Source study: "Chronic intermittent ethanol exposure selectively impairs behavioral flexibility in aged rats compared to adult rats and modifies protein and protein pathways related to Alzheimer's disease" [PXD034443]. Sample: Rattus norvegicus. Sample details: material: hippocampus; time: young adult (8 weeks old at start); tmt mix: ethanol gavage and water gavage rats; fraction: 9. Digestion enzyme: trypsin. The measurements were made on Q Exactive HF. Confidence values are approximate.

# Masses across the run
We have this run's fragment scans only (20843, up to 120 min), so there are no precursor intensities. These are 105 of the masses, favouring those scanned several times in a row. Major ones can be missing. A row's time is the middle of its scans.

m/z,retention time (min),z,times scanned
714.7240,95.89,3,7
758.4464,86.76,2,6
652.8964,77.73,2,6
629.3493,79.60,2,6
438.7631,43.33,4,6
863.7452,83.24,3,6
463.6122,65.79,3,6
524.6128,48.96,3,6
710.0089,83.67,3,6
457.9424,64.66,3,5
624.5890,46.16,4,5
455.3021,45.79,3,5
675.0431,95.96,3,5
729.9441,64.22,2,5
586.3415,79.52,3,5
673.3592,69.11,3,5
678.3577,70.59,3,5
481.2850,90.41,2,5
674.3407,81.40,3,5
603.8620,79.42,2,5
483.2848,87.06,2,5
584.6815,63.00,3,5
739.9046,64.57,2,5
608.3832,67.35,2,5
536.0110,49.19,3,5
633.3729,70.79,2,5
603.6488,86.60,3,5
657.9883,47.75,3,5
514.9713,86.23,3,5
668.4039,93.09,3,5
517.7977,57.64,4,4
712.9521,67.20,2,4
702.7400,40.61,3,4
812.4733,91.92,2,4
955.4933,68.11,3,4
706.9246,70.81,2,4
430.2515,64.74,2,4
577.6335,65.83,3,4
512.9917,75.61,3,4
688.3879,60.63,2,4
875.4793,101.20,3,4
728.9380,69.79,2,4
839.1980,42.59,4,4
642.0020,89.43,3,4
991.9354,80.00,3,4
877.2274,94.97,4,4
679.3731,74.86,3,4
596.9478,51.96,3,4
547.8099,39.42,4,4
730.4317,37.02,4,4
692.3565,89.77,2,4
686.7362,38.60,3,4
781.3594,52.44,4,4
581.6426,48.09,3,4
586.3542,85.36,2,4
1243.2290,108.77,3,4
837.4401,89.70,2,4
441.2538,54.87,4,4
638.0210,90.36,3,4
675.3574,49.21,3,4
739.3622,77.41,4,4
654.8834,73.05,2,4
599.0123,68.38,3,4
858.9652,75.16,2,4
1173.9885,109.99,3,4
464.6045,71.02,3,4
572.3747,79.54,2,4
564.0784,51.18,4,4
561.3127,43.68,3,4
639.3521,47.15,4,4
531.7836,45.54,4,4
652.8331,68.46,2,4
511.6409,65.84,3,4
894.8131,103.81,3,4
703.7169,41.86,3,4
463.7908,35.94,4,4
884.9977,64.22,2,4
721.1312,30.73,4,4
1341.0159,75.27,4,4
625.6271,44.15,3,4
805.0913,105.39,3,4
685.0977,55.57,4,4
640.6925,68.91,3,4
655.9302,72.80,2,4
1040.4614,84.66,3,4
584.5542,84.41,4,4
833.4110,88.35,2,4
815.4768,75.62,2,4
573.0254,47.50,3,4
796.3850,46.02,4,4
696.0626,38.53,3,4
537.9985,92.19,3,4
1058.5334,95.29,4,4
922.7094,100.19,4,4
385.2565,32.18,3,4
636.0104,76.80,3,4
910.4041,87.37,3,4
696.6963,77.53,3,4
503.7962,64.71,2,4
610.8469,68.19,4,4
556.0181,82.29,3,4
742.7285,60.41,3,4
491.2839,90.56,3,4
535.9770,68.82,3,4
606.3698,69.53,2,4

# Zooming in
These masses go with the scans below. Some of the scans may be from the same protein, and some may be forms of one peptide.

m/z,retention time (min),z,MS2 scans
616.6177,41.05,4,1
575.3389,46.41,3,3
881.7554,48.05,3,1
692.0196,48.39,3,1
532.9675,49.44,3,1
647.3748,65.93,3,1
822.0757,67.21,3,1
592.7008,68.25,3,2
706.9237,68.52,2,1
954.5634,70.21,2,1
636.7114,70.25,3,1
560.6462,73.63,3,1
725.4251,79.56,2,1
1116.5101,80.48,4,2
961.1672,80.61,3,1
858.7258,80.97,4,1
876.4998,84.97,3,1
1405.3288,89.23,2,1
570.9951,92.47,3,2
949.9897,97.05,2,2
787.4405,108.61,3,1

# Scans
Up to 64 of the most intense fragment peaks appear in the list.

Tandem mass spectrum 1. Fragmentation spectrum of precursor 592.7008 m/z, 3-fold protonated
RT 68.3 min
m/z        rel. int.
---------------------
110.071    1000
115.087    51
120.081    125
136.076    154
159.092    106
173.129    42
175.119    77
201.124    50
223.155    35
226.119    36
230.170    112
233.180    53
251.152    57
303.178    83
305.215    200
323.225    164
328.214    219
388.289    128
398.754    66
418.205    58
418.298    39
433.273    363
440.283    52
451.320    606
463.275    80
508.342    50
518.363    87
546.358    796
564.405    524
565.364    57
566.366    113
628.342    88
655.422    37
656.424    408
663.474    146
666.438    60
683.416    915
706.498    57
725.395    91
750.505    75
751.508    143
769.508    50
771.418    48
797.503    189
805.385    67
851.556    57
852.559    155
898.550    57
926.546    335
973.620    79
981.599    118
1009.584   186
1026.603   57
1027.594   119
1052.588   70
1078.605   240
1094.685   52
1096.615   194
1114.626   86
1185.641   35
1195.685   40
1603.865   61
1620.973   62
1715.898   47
Peptide: (tmtpro)-QLHLETSVLK(tmtpro) 99%
Fragment assignments: 110.07 (imm H) | 223.16 (internal-LH-CO) | 251.15 (internal-LH) | 305.22 (tag ion) | 398.75 (b4²⁺) | 433.27 (b1) | 451.32 (y1) | 463.28 (b5²⁺) | 518.36 (a2) | 546.36 (b2) | 564.41 (y2) | 655.42 (a3) | 663.47 (y3) | 683.42 (b3) | 750.51 (y4) | 851.56 (y5)

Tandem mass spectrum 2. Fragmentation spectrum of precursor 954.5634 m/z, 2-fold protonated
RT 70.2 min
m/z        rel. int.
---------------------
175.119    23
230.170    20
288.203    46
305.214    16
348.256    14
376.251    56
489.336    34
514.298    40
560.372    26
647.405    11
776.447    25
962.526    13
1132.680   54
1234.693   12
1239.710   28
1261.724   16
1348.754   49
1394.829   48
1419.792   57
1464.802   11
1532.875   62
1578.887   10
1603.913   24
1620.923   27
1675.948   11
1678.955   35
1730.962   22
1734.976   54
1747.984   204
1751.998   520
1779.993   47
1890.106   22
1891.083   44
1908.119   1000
Peptide: (tmtpro)-ALASEWK(tmtpro)PEIR 99%
Fragment assignments: 175.12 (y1) | 288.20 (y2) | 305.21 (tag ion) | 348.26 (a1) | 376.25 (b1) | 489.34 (b2) | 514.30 (y4) | 560.37 (b3) | 647.41 (b4) | 776.45 (b5) | 962.53 (b6) | 1132.68 (y6) | 1261.72 (y7) | 1348.75 (y8) | 1394.83 (b7) | 1419.79 (y9) | 1532.88 (y10) | 1620.92 (b9) | 1908.12 (p)

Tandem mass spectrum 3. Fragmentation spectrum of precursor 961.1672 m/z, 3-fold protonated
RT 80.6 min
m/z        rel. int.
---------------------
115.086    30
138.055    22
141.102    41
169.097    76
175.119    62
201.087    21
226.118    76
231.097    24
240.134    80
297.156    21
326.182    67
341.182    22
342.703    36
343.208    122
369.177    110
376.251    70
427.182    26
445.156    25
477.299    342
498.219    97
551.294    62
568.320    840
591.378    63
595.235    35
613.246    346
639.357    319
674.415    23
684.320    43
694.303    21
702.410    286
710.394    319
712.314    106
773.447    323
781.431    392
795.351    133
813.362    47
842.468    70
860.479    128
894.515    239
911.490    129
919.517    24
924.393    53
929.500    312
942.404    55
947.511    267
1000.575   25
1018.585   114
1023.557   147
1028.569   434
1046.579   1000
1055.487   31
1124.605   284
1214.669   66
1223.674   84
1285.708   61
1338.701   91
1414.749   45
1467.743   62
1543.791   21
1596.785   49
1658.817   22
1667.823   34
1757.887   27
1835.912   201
Peptide: (tmtpro)-ATPQASSVPAAEEDVTEIAAAPGAPAR 99%
Fragment assignments: 141.10 (internal-PA-CO) | 169.10 (internal-PA) | 175.12 (y1) | 201.09 (internal-AE) | 226.12 (internal-PQ) | 231.10 (internal-TE) | 240.13 (internal-PAA) | 297.16 (internal-PQA) | 326.18 (y3-NH3) | 343.21 (y3) | 369.18 (internal-PAAE) | 376.25 (b1) | 445.16 (internal-AEED) | 477.30 (b2) | 498.22 (internal-PAAEE) | 551.29 (y6-NH3) | 568.32 (y6) | 613.25 (internal-PAAEED) | 639.36 (y7) | 674.42 (a4) | 702.41 (b4) | 710.39 (y8) | 773.45 (b5) | 781.43 (y9) | 842.47 (b6-H2O) | 860.48 (b6) | 894.52 (y10) | 919.52 (a7) | 929.50 (b7-H2O) | 947.51 (b7) | 1018.59 (a8) | 1023.56 (y11) | 1028.57 (b8-H2O) | 1046.58 (b8) | 1124.61 (y12) | 1214.67 (b10) | 1223.67 (y13) | 1285.71 (b11) | 1338.70 (y14) | 1414.75 (b12) | 1467.74 (y15) | 1543.79 (b13) | 1596.79 (y16) | 1658.82 (b14) | 1667.82 (y17) | 1757.89 (b15) | 1835.91 (y19)

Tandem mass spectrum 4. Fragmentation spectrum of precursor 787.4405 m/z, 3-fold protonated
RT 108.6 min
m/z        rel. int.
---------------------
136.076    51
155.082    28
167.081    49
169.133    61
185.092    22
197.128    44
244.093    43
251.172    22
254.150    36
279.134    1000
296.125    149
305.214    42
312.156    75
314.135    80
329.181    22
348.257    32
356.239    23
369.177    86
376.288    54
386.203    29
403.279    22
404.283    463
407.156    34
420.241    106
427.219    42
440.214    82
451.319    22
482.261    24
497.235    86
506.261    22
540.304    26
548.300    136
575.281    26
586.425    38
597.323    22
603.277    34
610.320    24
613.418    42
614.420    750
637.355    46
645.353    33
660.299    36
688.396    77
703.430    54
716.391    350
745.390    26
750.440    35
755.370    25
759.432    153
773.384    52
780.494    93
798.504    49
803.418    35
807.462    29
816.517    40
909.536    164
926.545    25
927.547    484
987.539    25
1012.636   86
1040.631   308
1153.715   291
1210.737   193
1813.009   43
Peptide: (tmtpro)-VPLPSEILGPVDQYLGVPY 99%
Fragment assignments: 136.08 (imm Y) | 155.08 (internal-GP) | 167.08 (internal-PS-H2O) | 169.13 (internal-PV-CO) | 185.09 (internal-PS) | 197.13 (internal-PV) | 244.09 (internal-DQ) | 254.15 (internal-GPV) | 279.13 (y2) | 296.13 (internal-PSE-H2O) | 305.21 (tag ion) | 312.16 (internal-PVD) | 314.14 (internal-PSE) | 369.18 (internal-GPVD) | 376.29 (a1) | 404.28 (b1) | 407.16 (internal-DQY) | 427.22 (internal-LPSE) | 440.21 (internal-PVDQ) | 540.30 (internal-PSEIL) | 586.43 (a3) | 597.32 (internal-PSEILG) | 603.28 (internal-PVDQY) | 614.42 (b3) | 637.36 (internal-PLPSEI) | 780.49 (b5-H2O) | 798.50 (b5) | 909.54 (b6-H2O) | 927.55 (b6) | 1012.64 (a7) | 1040.63 (b7) | 1153.72 (b8) | 1210.74 (b9) | 1813.01 (b14)

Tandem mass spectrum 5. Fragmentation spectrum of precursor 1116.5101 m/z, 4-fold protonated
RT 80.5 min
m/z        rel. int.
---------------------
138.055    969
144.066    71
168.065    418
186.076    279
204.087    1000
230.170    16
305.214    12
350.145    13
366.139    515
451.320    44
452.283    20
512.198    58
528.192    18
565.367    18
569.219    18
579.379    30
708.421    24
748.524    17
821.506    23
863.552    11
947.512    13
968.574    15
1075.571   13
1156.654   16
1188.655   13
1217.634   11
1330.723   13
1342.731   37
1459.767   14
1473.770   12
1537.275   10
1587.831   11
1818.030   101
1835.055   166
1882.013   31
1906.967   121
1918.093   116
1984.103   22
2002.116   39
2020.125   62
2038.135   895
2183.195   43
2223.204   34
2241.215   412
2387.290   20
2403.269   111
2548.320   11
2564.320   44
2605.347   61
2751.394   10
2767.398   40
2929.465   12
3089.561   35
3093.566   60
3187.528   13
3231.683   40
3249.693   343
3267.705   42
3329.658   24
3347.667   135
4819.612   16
Peptide: (tmtpro)-FINSTFLEQK(tmtpro), glycosylated (about 2628 Da of glycan, composition uncertain) 90%
Fragment assignments: 138.06 (ox HexNAc fragment) | 144.07 (ox HexNAc fragment) | 168.07 (ox HexNAc-2H2O) | 186.08 (ox HexNAc-H2O) | 204.09 (ox HexNAc) | 305.21 (tag ion) | 366.14 (ox HexHexNAc) | 451.32 (y1) | 452.28 (b1) | 512.20 (ox HexHexNAcFuc) | 528.19 (ox Hex2HexNAc) | 565.37 (b2) | 579.38 (y2) | 708.42 (y3) | 821.51 (y4) | 968.57 (y5) | 1156.65 (y7) | 1835.06 (Y0) | 2038.14 (Y1) | 2241.22 (Y2) | 2387.29 (Y2+Fuc) | 2403.27 (Y3)

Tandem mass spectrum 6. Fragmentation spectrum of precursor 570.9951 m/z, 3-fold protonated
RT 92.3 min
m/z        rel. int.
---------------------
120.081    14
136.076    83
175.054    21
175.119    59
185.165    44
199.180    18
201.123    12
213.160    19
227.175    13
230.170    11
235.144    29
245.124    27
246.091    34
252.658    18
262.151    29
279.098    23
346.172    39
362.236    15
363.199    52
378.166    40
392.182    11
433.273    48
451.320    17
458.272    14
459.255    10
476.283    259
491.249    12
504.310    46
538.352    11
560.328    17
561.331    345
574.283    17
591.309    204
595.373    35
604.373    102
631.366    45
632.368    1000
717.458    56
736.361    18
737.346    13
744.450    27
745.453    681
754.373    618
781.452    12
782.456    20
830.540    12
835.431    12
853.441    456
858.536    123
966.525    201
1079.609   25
Peptide: (tmtpro)-GAAGALLVYDITSR 99%
Fragment assignments: 136.08 (imm Y) | 175.12 (y1) | 185.17 (internal-LV-CO) | 199.18 (internal-LL-CO) | 213.16 (internal-LV) | 227.18 (internal-LL) | 245.12 (y2-NH3) | 262.15 (y2) | 279.10 (internal-YD) | 346.17 (y3-NH3) | 362.24 (b1) | 363.20 (y3) | 378.17 (internal-VYD) | 392.18 (internal-YDI) | 433.27 (b2) | 458.27 (y4-H2O) | 459.26 (y4-NH3) | 476.28 (y4) | 491.25 (internal-LVYD) | 504.31 (b3) | 561.33 (b4) | 574.28 (y5-NH3) | 591.31 (y5) | 604.37 (a5) | 632.37 (b5) | 717.46 (a6) | 736.36 (y6-H2O) | 737.35 (y6-NH3) | 745.45 (b6) | 754.37 (y6) | 830.54 (a7) | 835.43 (y7-H2O) | 853.44 (y7) | 858.54 (b7) | 966.53 (y8) | 1079.61 (y9)

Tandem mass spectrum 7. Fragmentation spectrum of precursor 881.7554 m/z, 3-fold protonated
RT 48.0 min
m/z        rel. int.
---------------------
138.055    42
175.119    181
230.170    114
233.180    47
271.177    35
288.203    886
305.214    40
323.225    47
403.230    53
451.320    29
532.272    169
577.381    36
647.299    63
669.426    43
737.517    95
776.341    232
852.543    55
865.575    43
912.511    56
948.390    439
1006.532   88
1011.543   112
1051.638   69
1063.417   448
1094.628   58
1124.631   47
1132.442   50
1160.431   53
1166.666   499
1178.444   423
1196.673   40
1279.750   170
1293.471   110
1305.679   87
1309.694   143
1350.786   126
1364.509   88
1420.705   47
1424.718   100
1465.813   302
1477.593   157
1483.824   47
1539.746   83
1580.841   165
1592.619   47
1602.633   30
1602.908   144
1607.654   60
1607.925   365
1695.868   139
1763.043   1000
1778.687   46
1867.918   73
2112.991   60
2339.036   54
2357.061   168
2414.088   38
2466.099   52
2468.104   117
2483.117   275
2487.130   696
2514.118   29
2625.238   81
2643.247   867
Peptide: (tmtpro)-K(tmtpro)QGEDLADN(deam)DGDEDEDIR 99%
Fragment assignments: 175.12 (y1) | 271.18 (y2-NH3) | 288.20 (y2) | 305.21 (tag ion) | 403.23 (y3) | 532.27 (y4) | 647.30 (y5) | 737.52 (b1) | 776.34 (y6) | 865.58 (b2) | 948.39 (y8) | 1051.64 (b4) | 1063.42 (y9) | 1160.43 (y10-H2O) | 1166.67 (b5) | 1178.44 (y10) | 1279.75 (b6) | 1293.47 (y11) | 1350.79 (b7) | 1364.51 (y12) | 1465.81 (b8) | 1477.59 (y13) | 1580.84 (b9) | 1592.62 (y14) | 1695.87 (b10) | 1778.69 (y16) | 1867.92 (b12) | 2339.04 (b16-NH3) | 2643.25 (p)

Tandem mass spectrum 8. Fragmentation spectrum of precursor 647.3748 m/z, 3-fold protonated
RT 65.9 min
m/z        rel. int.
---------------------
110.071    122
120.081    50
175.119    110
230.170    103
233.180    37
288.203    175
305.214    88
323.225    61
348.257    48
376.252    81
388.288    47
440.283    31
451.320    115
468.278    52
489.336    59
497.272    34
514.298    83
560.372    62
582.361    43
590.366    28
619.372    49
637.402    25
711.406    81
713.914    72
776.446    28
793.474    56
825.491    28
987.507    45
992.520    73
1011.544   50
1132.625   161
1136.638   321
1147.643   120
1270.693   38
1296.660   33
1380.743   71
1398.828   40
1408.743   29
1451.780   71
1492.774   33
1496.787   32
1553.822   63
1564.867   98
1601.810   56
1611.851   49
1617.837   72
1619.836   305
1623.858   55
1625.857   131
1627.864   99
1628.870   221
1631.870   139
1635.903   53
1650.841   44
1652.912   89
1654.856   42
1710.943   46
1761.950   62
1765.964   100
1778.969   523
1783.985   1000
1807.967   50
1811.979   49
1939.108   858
Against scan 2, the neutral mass is about 31.99 Da heavier. Shared peaks include that scan's b1, b2, b3, b5, y1, y2 and y4. Shifted by that mass: that scan's b9 to 1652.91, y8 to 1380.74, y9 to 1451.78, y10 to 1564.87.
Peptide: (tmtpro)-ALASEW(diox)K(tmtpro)PEIR 90%
Fragment assignments: 175.12 (y1) | 288.20 (y2) | 305.21 (tag ion) | 348.26 (a1) | 376.25 (b1) | 489.34 (b2) | 497.27 (y4-NH3) | 514.30 (y4) | 560.37 (b3) | 713.91 (b7²⁺) | 776.45 (b5) | 1147.64 (y6-NH3) | 1380.74 (y8) | 1451.78 (y9) | 1564.87 (y10) | 1652.91 (b9)

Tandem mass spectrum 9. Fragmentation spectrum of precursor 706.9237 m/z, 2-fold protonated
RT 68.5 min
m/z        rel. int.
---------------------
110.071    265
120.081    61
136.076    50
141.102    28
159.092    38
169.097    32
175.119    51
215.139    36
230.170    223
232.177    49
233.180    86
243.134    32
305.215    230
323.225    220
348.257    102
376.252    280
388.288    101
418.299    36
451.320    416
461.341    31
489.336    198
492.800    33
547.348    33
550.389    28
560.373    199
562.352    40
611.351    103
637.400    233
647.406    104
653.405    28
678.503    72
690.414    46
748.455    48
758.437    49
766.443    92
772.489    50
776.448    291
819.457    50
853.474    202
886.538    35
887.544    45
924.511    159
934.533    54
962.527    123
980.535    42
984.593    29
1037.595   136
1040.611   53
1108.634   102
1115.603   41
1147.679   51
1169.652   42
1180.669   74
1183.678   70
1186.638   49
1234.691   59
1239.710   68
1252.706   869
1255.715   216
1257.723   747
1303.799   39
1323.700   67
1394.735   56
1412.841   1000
Compared with scan 2, this peptide measures about 495.28 Da lighter. Recurring here: scan 2's b1, b2, b3, b4, b5 and b6. Shifted by that mass: scan 2's y6 to 637.40 (y2 here), y7 to 766.44 (y3 here), y8 to 853.47 (y4 here), y9 to 924.51 (y5 here), y10 to 1037.60 (y6 here).
Peptide: (tmtpro)-ALASEWK(tmtpro) 99%
Fragment assignments: 159.09 (imm W) | 305.22 (tag ion) | 348.26 (a1) | 376.25 (b1) | 451.32 (y1) | 461.34 (a2) | 489.34 (b2) | 560.37 (b3) | 637.40 (y2) | 647.41 (b4) | 748.46 (a5) | 758.44 (b5-H2O) | 766.44 (y3) | 776.45 (b5) | 853.47 (y4) | 924.51 (y5) | 934.53 (a6) | 962.53 (b6) | 1037.60 (y6) | 1412.84 (p)

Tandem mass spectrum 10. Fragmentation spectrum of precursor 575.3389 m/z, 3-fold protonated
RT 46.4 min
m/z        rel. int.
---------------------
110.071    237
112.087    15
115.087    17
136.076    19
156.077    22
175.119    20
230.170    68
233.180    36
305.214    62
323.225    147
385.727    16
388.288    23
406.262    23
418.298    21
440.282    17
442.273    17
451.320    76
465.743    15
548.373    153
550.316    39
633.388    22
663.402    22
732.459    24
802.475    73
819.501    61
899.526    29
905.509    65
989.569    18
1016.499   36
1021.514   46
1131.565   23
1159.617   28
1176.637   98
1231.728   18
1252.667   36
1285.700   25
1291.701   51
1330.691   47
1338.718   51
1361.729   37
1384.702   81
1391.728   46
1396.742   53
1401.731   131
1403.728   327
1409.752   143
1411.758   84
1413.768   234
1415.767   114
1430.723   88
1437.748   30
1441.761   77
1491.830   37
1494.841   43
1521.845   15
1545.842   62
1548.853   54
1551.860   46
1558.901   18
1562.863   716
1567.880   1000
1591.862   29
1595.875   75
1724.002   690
Peptide: (tmtpro)-TSGLRPMEPK(tmtpro) 90%
Fragment assignments: 112.09 (imm R-NH3) | 305.21 (tag ion) | 406.26 (b1) | 451.32 (y1) | 548.37 (y2) | 550.32 (b3) | 663.40 (b4) | 802.48 (b5-NH3) | 819.50 (b5) | 899.53 (b6-NH3) | 905.51 (y5) | 1159.62 (b8-NH3) | 1176.64 (b8) | 1724.00 (p)

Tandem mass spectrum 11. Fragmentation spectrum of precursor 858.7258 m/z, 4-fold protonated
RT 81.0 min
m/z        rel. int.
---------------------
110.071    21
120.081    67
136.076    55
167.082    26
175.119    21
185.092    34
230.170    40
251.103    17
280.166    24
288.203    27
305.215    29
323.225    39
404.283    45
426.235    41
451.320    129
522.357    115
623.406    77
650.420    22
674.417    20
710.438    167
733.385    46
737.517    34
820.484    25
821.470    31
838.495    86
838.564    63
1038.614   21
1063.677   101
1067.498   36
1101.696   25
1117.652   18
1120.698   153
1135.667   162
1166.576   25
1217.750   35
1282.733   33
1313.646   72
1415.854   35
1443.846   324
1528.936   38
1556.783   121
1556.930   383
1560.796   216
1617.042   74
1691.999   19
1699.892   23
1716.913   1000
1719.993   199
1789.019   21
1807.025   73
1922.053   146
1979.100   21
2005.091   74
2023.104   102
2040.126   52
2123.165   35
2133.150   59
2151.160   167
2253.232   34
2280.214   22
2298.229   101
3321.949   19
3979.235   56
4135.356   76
Peptide: none found

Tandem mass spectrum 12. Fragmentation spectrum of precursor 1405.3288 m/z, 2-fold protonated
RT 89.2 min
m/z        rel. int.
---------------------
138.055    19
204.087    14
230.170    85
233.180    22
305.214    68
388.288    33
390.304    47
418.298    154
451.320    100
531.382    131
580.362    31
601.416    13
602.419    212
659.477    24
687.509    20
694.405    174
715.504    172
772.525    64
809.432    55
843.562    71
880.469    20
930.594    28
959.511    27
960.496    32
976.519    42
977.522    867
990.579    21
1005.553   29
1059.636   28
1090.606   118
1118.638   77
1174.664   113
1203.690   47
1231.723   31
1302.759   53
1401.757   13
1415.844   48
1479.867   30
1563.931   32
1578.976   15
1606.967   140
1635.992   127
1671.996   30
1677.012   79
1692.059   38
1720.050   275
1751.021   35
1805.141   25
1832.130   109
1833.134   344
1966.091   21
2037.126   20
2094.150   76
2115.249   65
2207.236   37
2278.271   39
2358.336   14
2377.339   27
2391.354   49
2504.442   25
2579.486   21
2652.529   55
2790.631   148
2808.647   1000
Peptide: (tmtpro)-ILAIGASEDK(tmtpro)LIPADNEK(tmtpro) 99%
Fragment assignments: 305.21 (tag ion) | 390.30 (a1) | 418.30 (b1) | 451.32 (y1) | 531.38 (b2) | 580.36 (y2) | 602.42 (b3) | 659.48 (internal-K(tmtpro)LI) | 687.51 (a4) | 694.41 (y3) | 715.50 (b4) | 772.53 (b5) | 809.43 (y4) | 843.56 (b6) | 880.47 (y5) | 930.59 (b7) | 959.51 (y6-H2O) | 960.50 (y6-NH3) | 977.52 (y6) | 1059.64 (b8) | 1090.61 (y7) | 1174.66 (b9) | 1203.69 (y8) | 1578.98 (a10) | 1606.97 (b10) | 1635.99 (y9) | 1692.06 (a11) | 1720.05 (b11) | 1751.02 (y10) | 1805.14 (a12) | 1833.13 (b12)

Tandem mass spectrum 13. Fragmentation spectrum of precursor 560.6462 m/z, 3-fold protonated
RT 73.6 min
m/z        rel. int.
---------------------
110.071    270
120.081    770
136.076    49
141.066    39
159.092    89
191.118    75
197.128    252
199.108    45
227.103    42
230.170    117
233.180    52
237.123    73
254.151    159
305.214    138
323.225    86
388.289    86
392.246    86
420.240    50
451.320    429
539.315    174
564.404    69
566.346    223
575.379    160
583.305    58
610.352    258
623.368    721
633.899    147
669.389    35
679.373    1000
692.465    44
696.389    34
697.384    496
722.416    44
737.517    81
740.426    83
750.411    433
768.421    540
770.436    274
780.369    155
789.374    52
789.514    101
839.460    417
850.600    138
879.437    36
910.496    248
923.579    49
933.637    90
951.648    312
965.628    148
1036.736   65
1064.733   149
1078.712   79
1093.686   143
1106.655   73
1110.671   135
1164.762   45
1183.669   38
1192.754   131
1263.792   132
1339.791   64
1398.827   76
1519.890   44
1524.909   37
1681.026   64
Peptide: (tmtpro)-SFASAAAFGDK(tmtpro) 99%
Fragment assignments: 120.08 (imm F) | 305.21 (tag ion) | 392.25 (b1) | 451.32 (y1) | 539.32 (b2) | 566.35 (y2) | 610.35 (b3) | 623.37 (y3) | 669.39 (a4) | 679.37 (b4-H2O) | 697.38 (b4) | 740.43 (a5) | 750.41 (b5-H2O) | 768.42 (b5) | 770.44 (y4) | 839.46 (b6) | 910.50 (b7)

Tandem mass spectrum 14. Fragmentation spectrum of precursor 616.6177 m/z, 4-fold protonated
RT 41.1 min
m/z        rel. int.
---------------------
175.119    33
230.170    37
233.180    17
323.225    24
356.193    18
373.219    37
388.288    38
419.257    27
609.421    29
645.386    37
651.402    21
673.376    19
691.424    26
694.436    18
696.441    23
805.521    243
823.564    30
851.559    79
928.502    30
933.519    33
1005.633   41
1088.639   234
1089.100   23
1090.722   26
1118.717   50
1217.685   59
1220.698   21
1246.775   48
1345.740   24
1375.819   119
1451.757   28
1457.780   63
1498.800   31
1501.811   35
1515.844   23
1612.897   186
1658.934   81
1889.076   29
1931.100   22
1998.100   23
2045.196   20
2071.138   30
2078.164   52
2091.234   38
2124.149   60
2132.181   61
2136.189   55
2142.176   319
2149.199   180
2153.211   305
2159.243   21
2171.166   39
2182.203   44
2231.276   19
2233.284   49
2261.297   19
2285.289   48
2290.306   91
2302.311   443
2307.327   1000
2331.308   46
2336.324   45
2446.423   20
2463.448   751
Peptide: (tmtpro)-NK(tmtpro)PGIQEPADK(tmtpro)PTR 99%
Fragment assignments: 175.12 (y1) | 356.19 (y3-NH3) | 373.22 (y3) | 419.26 (b1) | 645.39 (internal-DK(tmtpro)P) | 673.38 (y9²⁺) | 805.52 (y4) | 823.56 (a2) | 851.56 (b2) | 1005.63 (b4) | 1088.64 (y7) | 1090.72 (a5) | 1118.72 (b5) | 1217.69 (y8) | 1246.78 (b6) | 1345.74 (y9) | 1375.82 (b7) | 1515.84 (y11) | 1612.90 (y12) | 1658.93 (b10) | 2045.20 (y13) | 2091.23 (b11) | 2463.45 (p)

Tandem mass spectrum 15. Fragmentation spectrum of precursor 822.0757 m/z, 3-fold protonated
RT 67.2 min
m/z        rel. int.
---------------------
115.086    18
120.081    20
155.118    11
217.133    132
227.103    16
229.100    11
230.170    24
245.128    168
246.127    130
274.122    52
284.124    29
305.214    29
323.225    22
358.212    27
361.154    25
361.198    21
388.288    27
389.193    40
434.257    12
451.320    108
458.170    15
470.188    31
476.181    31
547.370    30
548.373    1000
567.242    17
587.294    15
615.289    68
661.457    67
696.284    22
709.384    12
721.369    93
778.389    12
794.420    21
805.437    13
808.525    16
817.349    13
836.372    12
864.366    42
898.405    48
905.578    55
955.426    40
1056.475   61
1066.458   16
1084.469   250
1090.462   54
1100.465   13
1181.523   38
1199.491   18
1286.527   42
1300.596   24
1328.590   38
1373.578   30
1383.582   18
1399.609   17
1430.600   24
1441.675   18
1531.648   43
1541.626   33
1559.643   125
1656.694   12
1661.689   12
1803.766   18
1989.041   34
Peptide: C(cam)LSDPGPHPEPGEGEPFIPK(tmtpro) 99%
Fragment assignments: 120.08 (imm F) | 217.13 (internal-PF-CO) | 227.10 (internal-PE) | 245.13 (internal-PF) | 246.13 (a2) | 274.12 (b2) | 284.12 (internal-EPG) | 305.21 (tag ion) | 358.21 (internal-PFI) | 361.15 (b3) | 389.19 (internal-PGPH) | 451.32 (y1) | 458.17 (b4-H2O) | 470.19 (internal-PGEGE) | 476.18 (b4) | 548.37 (y2) | 567.24 (internal-PEPGEG) | 615.29 (internal-PGPHPE) | 661.46 (y3) | 808.53 (y4) | 836.37 (a8) | 864.37 (b8) | 905.58 (y5) | 1090.46 (b10) | 1373.58 (b13) | 1430.60 (b14) | 1531.65 (a15) | 1541.63 (b15-H2O) | 1559.64 (b15) | 1656.69 (b16) | 1803.77 (b17) | 1989.04 (y16)

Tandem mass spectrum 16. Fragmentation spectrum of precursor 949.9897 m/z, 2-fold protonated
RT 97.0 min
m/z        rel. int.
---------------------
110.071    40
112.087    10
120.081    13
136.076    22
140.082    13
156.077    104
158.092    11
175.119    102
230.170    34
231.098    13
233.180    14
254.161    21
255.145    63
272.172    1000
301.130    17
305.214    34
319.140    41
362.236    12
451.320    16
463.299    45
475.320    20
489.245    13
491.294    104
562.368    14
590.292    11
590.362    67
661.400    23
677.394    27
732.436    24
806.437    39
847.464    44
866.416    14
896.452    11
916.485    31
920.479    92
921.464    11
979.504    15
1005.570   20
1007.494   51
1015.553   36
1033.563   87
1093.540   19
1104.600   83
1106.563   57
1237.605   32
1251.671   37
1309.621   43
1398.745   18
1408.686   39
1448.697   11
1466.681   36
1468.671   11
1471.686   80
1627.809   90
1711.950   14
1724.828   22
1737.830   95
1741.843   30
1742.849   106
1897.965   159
Peptide: (tmtpro)-WVSENIAFFGGDPR 99%
Fragment assignments: 112.09 (imm R-NH3) | 120.08 (imm F) | 158.09 (y1-NH3) | 175.12 (y1) | 254.16 (y2-H2O) | 255.15 (y2-NH3) | 272.17 (y2) | 305.21 (tag ion) | 463.30 (a1) | 491.29 (b1) | 562.37 (a2) | 590.36 (b2) | 677.39 (b3) | 806.44 (b4) | 866.42 (y8) | 920.48 (b5) | 979.50 (y9) | 1005.57 (a6) | 1015.55 (b6-H2O) | 1033.56 (b6) | 1093.54 (y10) | 1104.60 (b7) | 1251.67 (b8) | 1309.62 (y12) | 1398.75 (b9) | 1408.69 (y13) | 1627.81 (b12)

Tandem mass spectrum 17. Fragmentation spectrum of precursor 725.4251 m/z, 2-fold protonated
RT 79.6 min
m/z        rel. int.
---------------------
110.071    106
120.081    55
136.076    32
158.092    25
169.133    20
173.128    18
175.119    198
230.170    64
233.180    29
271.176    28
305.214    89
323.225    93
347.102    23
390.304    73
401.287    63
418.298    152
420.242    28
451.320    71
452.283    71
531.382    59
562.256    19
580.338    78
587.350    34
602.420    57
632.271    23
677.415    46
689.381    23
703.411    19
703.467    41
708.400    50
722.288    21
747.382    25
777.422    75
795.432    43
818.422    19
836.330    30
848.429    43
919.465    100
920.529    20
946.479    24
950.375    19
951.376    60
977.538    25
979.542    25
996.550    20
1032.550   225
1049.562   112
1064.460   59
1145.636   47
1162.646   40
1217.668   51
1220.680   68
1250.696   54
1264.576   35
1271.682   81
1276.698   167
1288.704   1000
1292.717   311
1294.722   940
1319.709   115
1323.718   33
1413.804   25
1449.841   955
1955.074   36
Peptide: (tmtpro)-IIATC(cam)GELLR 99%
Fragment assignments: 158.09 (y1-NH3) | 175.12 (y1) | 271.18 (y2-NH3) | 305.21 (tag ion) | 390.30 (a1) | 401.29 (y3) | 418.30 (b1) | 531.38 (b2) | 587.35 (y5) | 602.42 (b3) | 703.47 (b4) | 747.38 (y6) | 848.43 (y7) | 919.47 (y8) | 1032.55 (y9) | 1049.56 (b7) | 1162.65 (b8) | 1449.84 (p)
Probable co-eluting peptide: (tmtpro)-FQQSLSIINNC(cam)ANSDR (3+), giving 562.26 (y5) | 580.34 (b2) | 708.40 (b3) | 722.29 (y6) | 795.43 (b4) | 836.33 (y7) | 950.38 (y8)

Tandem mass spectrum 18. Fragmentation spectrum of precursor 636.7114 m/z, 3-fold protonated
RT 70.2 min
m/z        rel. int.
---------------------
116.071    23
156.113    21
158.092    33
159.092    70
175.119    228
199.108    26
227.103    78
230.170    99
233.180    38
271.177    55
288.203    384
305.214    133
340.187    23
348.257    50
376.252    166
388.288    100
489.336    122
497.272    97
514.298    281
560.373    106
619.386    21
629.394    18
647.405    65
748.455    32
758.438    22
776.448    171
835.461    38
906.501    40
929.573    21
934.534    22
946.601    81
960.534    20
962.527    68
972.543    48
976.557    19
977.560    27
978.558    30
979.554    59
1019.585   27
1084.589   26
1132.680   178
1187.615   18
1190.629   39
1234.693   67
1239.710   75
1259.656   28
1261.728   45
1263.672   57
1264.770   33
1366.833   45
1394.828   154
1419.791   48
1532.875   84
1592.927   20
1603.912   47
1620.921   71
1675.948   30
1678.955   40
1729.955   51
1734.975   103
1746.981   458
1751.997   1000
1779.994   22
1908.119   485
Same neutral mass as scan 2, in a different charge state and at about the same time. The peaks in common include that scan's b9, y1, y2, y4, y6, y7, y9 and y10.
Peptide: (tmtpro)-ALASEWK(tmtpro)PEIR 99%
Fragment assignments: 158.09 (y1-NH3) | 159.09 (imm W) | 175.12 (y1) | 199.11 (internal-PE-CO) | 227.10 (internal-PE) | 271.18 (y2-NH3) | 288.20 (y2) | 305.21 (tag ion) | 340.19 (internal-PEI) | 348.26 (a1) | 376.25 (b1) | 489.34 (b2) | 497.27 (y4-NH3) | 514.30 (y4) | 560.37 (b3) | 619.39 (internal-WK(tmtpro)) | 629.39 (b4-H2O) | 647.41 (b4) | 748.46 (a5) | 758.44 (b5-H2O) | 776.45 (b5) | 835.46 (internal-SEWK(tmtpro)) | 929.57 (y5-NH3) | 934.53 (a6) | 946.60 (y5) | 962.53 (b6) | 1132.68 (y6) | 1261.73 (y7) | 1366.83 (a7) | 1394.83 (b7) | 1419.79 (y9) | 1532.88 (y10) | 1592.93 (a9) | 1620.92 (b9) | 1908.12 (p)

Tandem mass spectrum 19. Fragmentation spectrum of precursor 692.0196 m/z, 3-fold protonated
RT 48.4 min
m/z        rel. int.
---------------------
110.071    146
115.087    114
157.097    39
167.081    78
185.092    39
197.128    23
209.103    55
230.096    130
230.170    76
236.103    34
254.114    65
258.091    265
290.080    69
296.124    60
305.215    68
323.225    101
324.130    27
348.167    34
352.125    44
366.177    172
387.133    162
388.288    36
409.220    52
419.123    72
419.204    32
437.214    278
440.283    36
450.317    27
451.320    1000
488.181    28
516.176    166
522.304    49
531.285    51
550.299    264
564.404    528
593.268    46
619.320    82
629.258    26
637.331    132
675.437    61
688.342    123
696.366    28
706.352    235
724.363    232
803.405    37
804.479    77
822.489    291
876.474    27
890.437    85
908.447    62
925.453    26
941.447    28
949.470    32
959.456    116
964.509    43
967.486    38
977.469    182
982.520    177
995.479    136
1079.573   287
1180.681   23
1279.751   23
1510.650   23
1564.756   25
Peptide: LDHALSSPSSPC(cam)EEIK(tmtpro) 99%
Fragment assignments: 110.07 (imm H) | 157.10 (internal-SP-CO) | 167.08 (internal-SP-H2O) | 185.09 (internal-SP) | 209.10 (internal-HA) | 230.10 (internal-PC(cam)-CO) | 258.09 (internal-PC(cam)) | 290.08 (internal-C(cam)E) | 305.22 (tag ion) | 324.13 (internal-DHA) | 348.17 (b3-H2O) | 366.18 (b3) | 387.13 (internal-PC(cam)E) | 409.22 (a4) | 419.12 (internal-C(cam)EE) | 419.20 (b4-H2O) | 437.21 (b4) | 451.32 (y1) | 516.18 (internal-PC(cam)EE) | 522.30 (a5) | 531.29 (y6-H2O²⁺) | 550.30 (b5) | 564.40 (y2) | 619.32 (b6-H2O) | 629.26 (internal-PC(cam)EEI) | 637.33 (b6) | 675.44 (y3-H2O) | 696.37 (a7) | 706.35 (b7-H2O) | 724.36 (b7) | 803.41 (b8-H2O) | 804.48 (y4-H2O) | 822.49 (y4) | 890.44 (b9-H2O) | 908.45 (b9) | 964.51 (y5-H2O) | 967.49 (a10) | 977.47 (b10-H2O) | 982.52 (y5) | 995.48 (b10) | 1079.57 (y6) | 1510.65 (b14)

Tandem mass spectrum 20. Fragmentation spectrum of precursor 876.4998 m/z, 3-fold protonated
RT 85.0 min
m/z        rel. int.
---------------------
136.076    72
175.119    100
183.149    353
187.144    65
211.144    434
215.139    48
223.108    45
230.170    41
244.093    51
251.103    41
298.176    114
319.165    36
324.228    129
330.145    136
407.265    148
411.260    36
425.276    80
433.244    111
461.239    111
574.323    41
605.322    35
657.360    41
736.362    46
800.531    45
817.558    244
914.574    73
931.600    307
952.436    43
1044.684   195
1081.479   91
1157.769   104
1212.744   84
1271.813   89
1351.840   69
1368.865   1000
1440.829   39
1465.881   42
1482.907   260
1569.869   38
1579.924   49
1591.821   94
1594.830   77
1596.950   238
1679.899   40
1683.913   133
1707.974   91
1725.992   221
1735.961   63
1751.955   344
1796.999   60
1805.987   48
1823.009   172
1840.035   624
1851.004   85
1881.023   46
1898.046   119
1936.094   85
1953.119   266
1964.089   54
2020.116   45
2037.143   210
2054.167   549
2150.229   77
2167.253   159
Peptide: YSPLITINENNPNLINPIK(tmtpro)R 99%
Fragment assignments: 136.08 (imm Y) | 175.12 (y1) | 183.15 (internal-PL-CO) | 187.14 (internal-IT-CO) | 211.14 (internal-PL) | 215.14 (internal-IT) | 223.11 (a2) | 244.09 (internal-NE) | 251.10 (b2) | 298.18 (internal-SPL) | 324.23 (internal-PLI) | 330.15 (b3-H2O) | 411.26 (internal-SPLI) | 425.28 (internal-PLIT) | 433.24 (a4) | 461.24 (b4) | 574.32 (b5) | 657.36 (b6-H2O) | 800.53 (y4-NH3) | 817.56 (y4) | 914.57 (y5-NH3) | 931.60 (y5) | 1044.68 (y6) | 1157.77 (y7) | 1271.81 (y8) | 1351.84 (y9-NH3) | 1368.87 (y9) | 1465.88 (y10-NH3) | 1482.91 (y10) | 1579.92 (y11-NH3) | 1596.95 (y11) | 1707.97 (y12-H2O) | 1725.99 (y12) | 1823.01 (y13-NH3) | 1840.04 (y13) | 1936.09 (y14-NH3) | 1953.12 (y14) | 2037.14 (y15-NH3) | 2054.17 (y15) | 2150.23 (y16-NH3) | 2167.25 (y16)

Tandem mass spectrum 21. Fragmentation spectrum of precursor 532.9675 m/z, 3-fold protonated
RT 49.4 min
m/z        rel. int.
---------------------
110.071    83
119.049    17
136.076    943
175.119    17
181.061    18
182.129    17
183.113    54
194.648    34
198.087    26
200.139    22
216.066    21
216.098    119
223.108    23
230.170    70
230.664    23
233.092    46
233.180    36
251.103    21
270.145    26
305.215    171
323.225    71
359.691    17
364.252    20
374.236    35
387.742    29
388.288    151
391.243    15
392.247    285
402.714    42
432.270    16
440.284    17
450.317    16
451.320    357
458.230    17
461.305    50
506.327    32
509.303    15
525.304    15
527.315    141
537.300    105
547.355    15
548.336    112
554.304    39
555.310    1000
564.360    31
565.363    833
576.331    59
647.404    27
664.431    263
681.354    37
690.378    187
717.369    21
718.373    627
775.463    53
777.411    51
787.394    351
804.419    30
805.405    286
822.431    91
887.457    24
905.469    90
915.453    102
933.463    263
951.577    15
Peptide: (tmtpro)-SYYSQVNK(tmtpro) 99%
Fragment assignments: 136.08 (imm Y) | 198.09 (internal-SQ-H2O) | 216.10 (internal-SQ) | 223.11 (internal-YS-CO) | 233.09 (internal-YS-H2O) | 251.10 (internal-YS) | 305.22 (tag ion) | 364.25 (a1) | 392.25 (b1) | 451.32 (y1) | 527.32 (a2) | 537.30 (b2-H2O) | 547.36 (y2-H2O) | 548.34 (y2-NH3) | 555.31 (b2) | 565.36 (y2) | 647.40 (y3-NH3) | 664.43 (y3) | 690.38 (a3) | 718.37 (b3) | 775.46 (y4-NH3) | 777.41 (a4) | 787.39 (b4-H2O) | 805.41 (b4) | 905.47 (a5) | 915.45 (b5-H2O) | 933.46 (b5)

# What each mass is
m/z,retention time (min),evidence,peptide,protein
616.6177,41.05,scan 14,(tmtpro)-NK(tmtpro)PGIQEPADK(tmtpro)PTR,Scai
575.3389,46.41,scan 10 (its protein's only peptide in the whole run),(tmtpro)-TSGLRPMEPK(tmtpro),Nmt2 (rests on one peptide)
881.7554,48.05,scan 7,(tmtpro)-K(tmtpro)QGEDLADN(deam)DGDEDEDIR,Nlgn3
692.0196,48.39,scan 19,LDHALSSPSSPC(cam)EEIK(tmtpro),Phyhipl
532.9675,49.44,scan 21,(tmtpro)-SYYSQVNK(tmtpro),Scai
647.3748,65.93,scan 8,(tmtpro)-ALASEW(diox)K(tmtpro)PEIR,Ncam1
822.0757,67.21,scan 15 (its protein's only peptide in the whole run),C(cam)LSDPGPHPEPGEGEPFIPK(tmtpro),Slc9a1 (rests on one peptide)
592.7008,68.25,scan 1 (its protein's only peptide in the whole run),(tmtpro)-QLHLETSVLK(tmtpro),Sphkap (rests on one peptide)
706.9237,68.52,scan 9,(tmtpro)-ALASEWK(tmtpro),Ncam1
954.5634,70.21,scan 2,(tmtpro)-ALASEWK(tmtpro)PEIR,Ncam1
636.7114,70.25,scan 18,(tmtpro)-ALASEWK(tmtpro)PEIR,Ncam1
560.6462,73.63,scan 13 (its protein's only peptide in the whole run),(tmtpro)-SFASAAAFGDK(tmtpro),Kbtbd2 (rests on one peptide)
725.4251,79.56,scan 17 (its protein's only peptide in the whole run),(tmtpro)-IIATC(cam)GELLR,Cog7 (rests on one peptide)
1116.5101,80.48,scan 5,"(tmtpro)-FINSTFLEQK(tmtpro) with an N-glycan of about 2628 Da, composition not settled",Sv2b
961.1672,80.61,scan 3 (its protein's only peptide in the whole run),(tmtpro)-ATPQASSVPAAEEDVTEIAAAPGAPAR,Gas2l1 (rests on one peptide)
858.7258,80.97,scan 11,not assigned,-
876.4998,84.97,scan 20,YSPLITINENNPNLINPIK(tmtpro)R,Mt-nd5
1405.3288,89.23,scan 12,(tmtpro)-ILAIGASEDK(tmtpro)LIPADNEK(tmtpro),Dlat
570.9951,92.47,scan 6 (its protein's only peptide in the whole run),(tmtpro)-GAAGALLVYDITSR,Rab4a (or a close relative) (rests on one peptide)
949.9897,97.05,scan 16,(tmtpro)-WVSENIAFFGGDPR,Nlgn3
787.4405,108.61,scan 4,(tmtpro)-VPLPSEILGPVDQYLGVPY,Nlgn3

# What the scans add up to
- Scans 2, 8, 9 and 18: 2 peptides of Neural cell adhesion molecule 1 (Ncam1, P13596). These scans cover residues 651-661 of its 858 residues.
- Scans 4, 7 and 16: 3 peptides of Neuroligin-3 (Nlgn3, Q62889). These scans cover residues 56-74, 178-195 and 267-280 of its 848 residues.
- Scans 14 and 21: 2 peptides of Protein SCAI (Scai, A0A8I6GB80). These scans cover residues 162-169 and 317-330 of its 607 residues.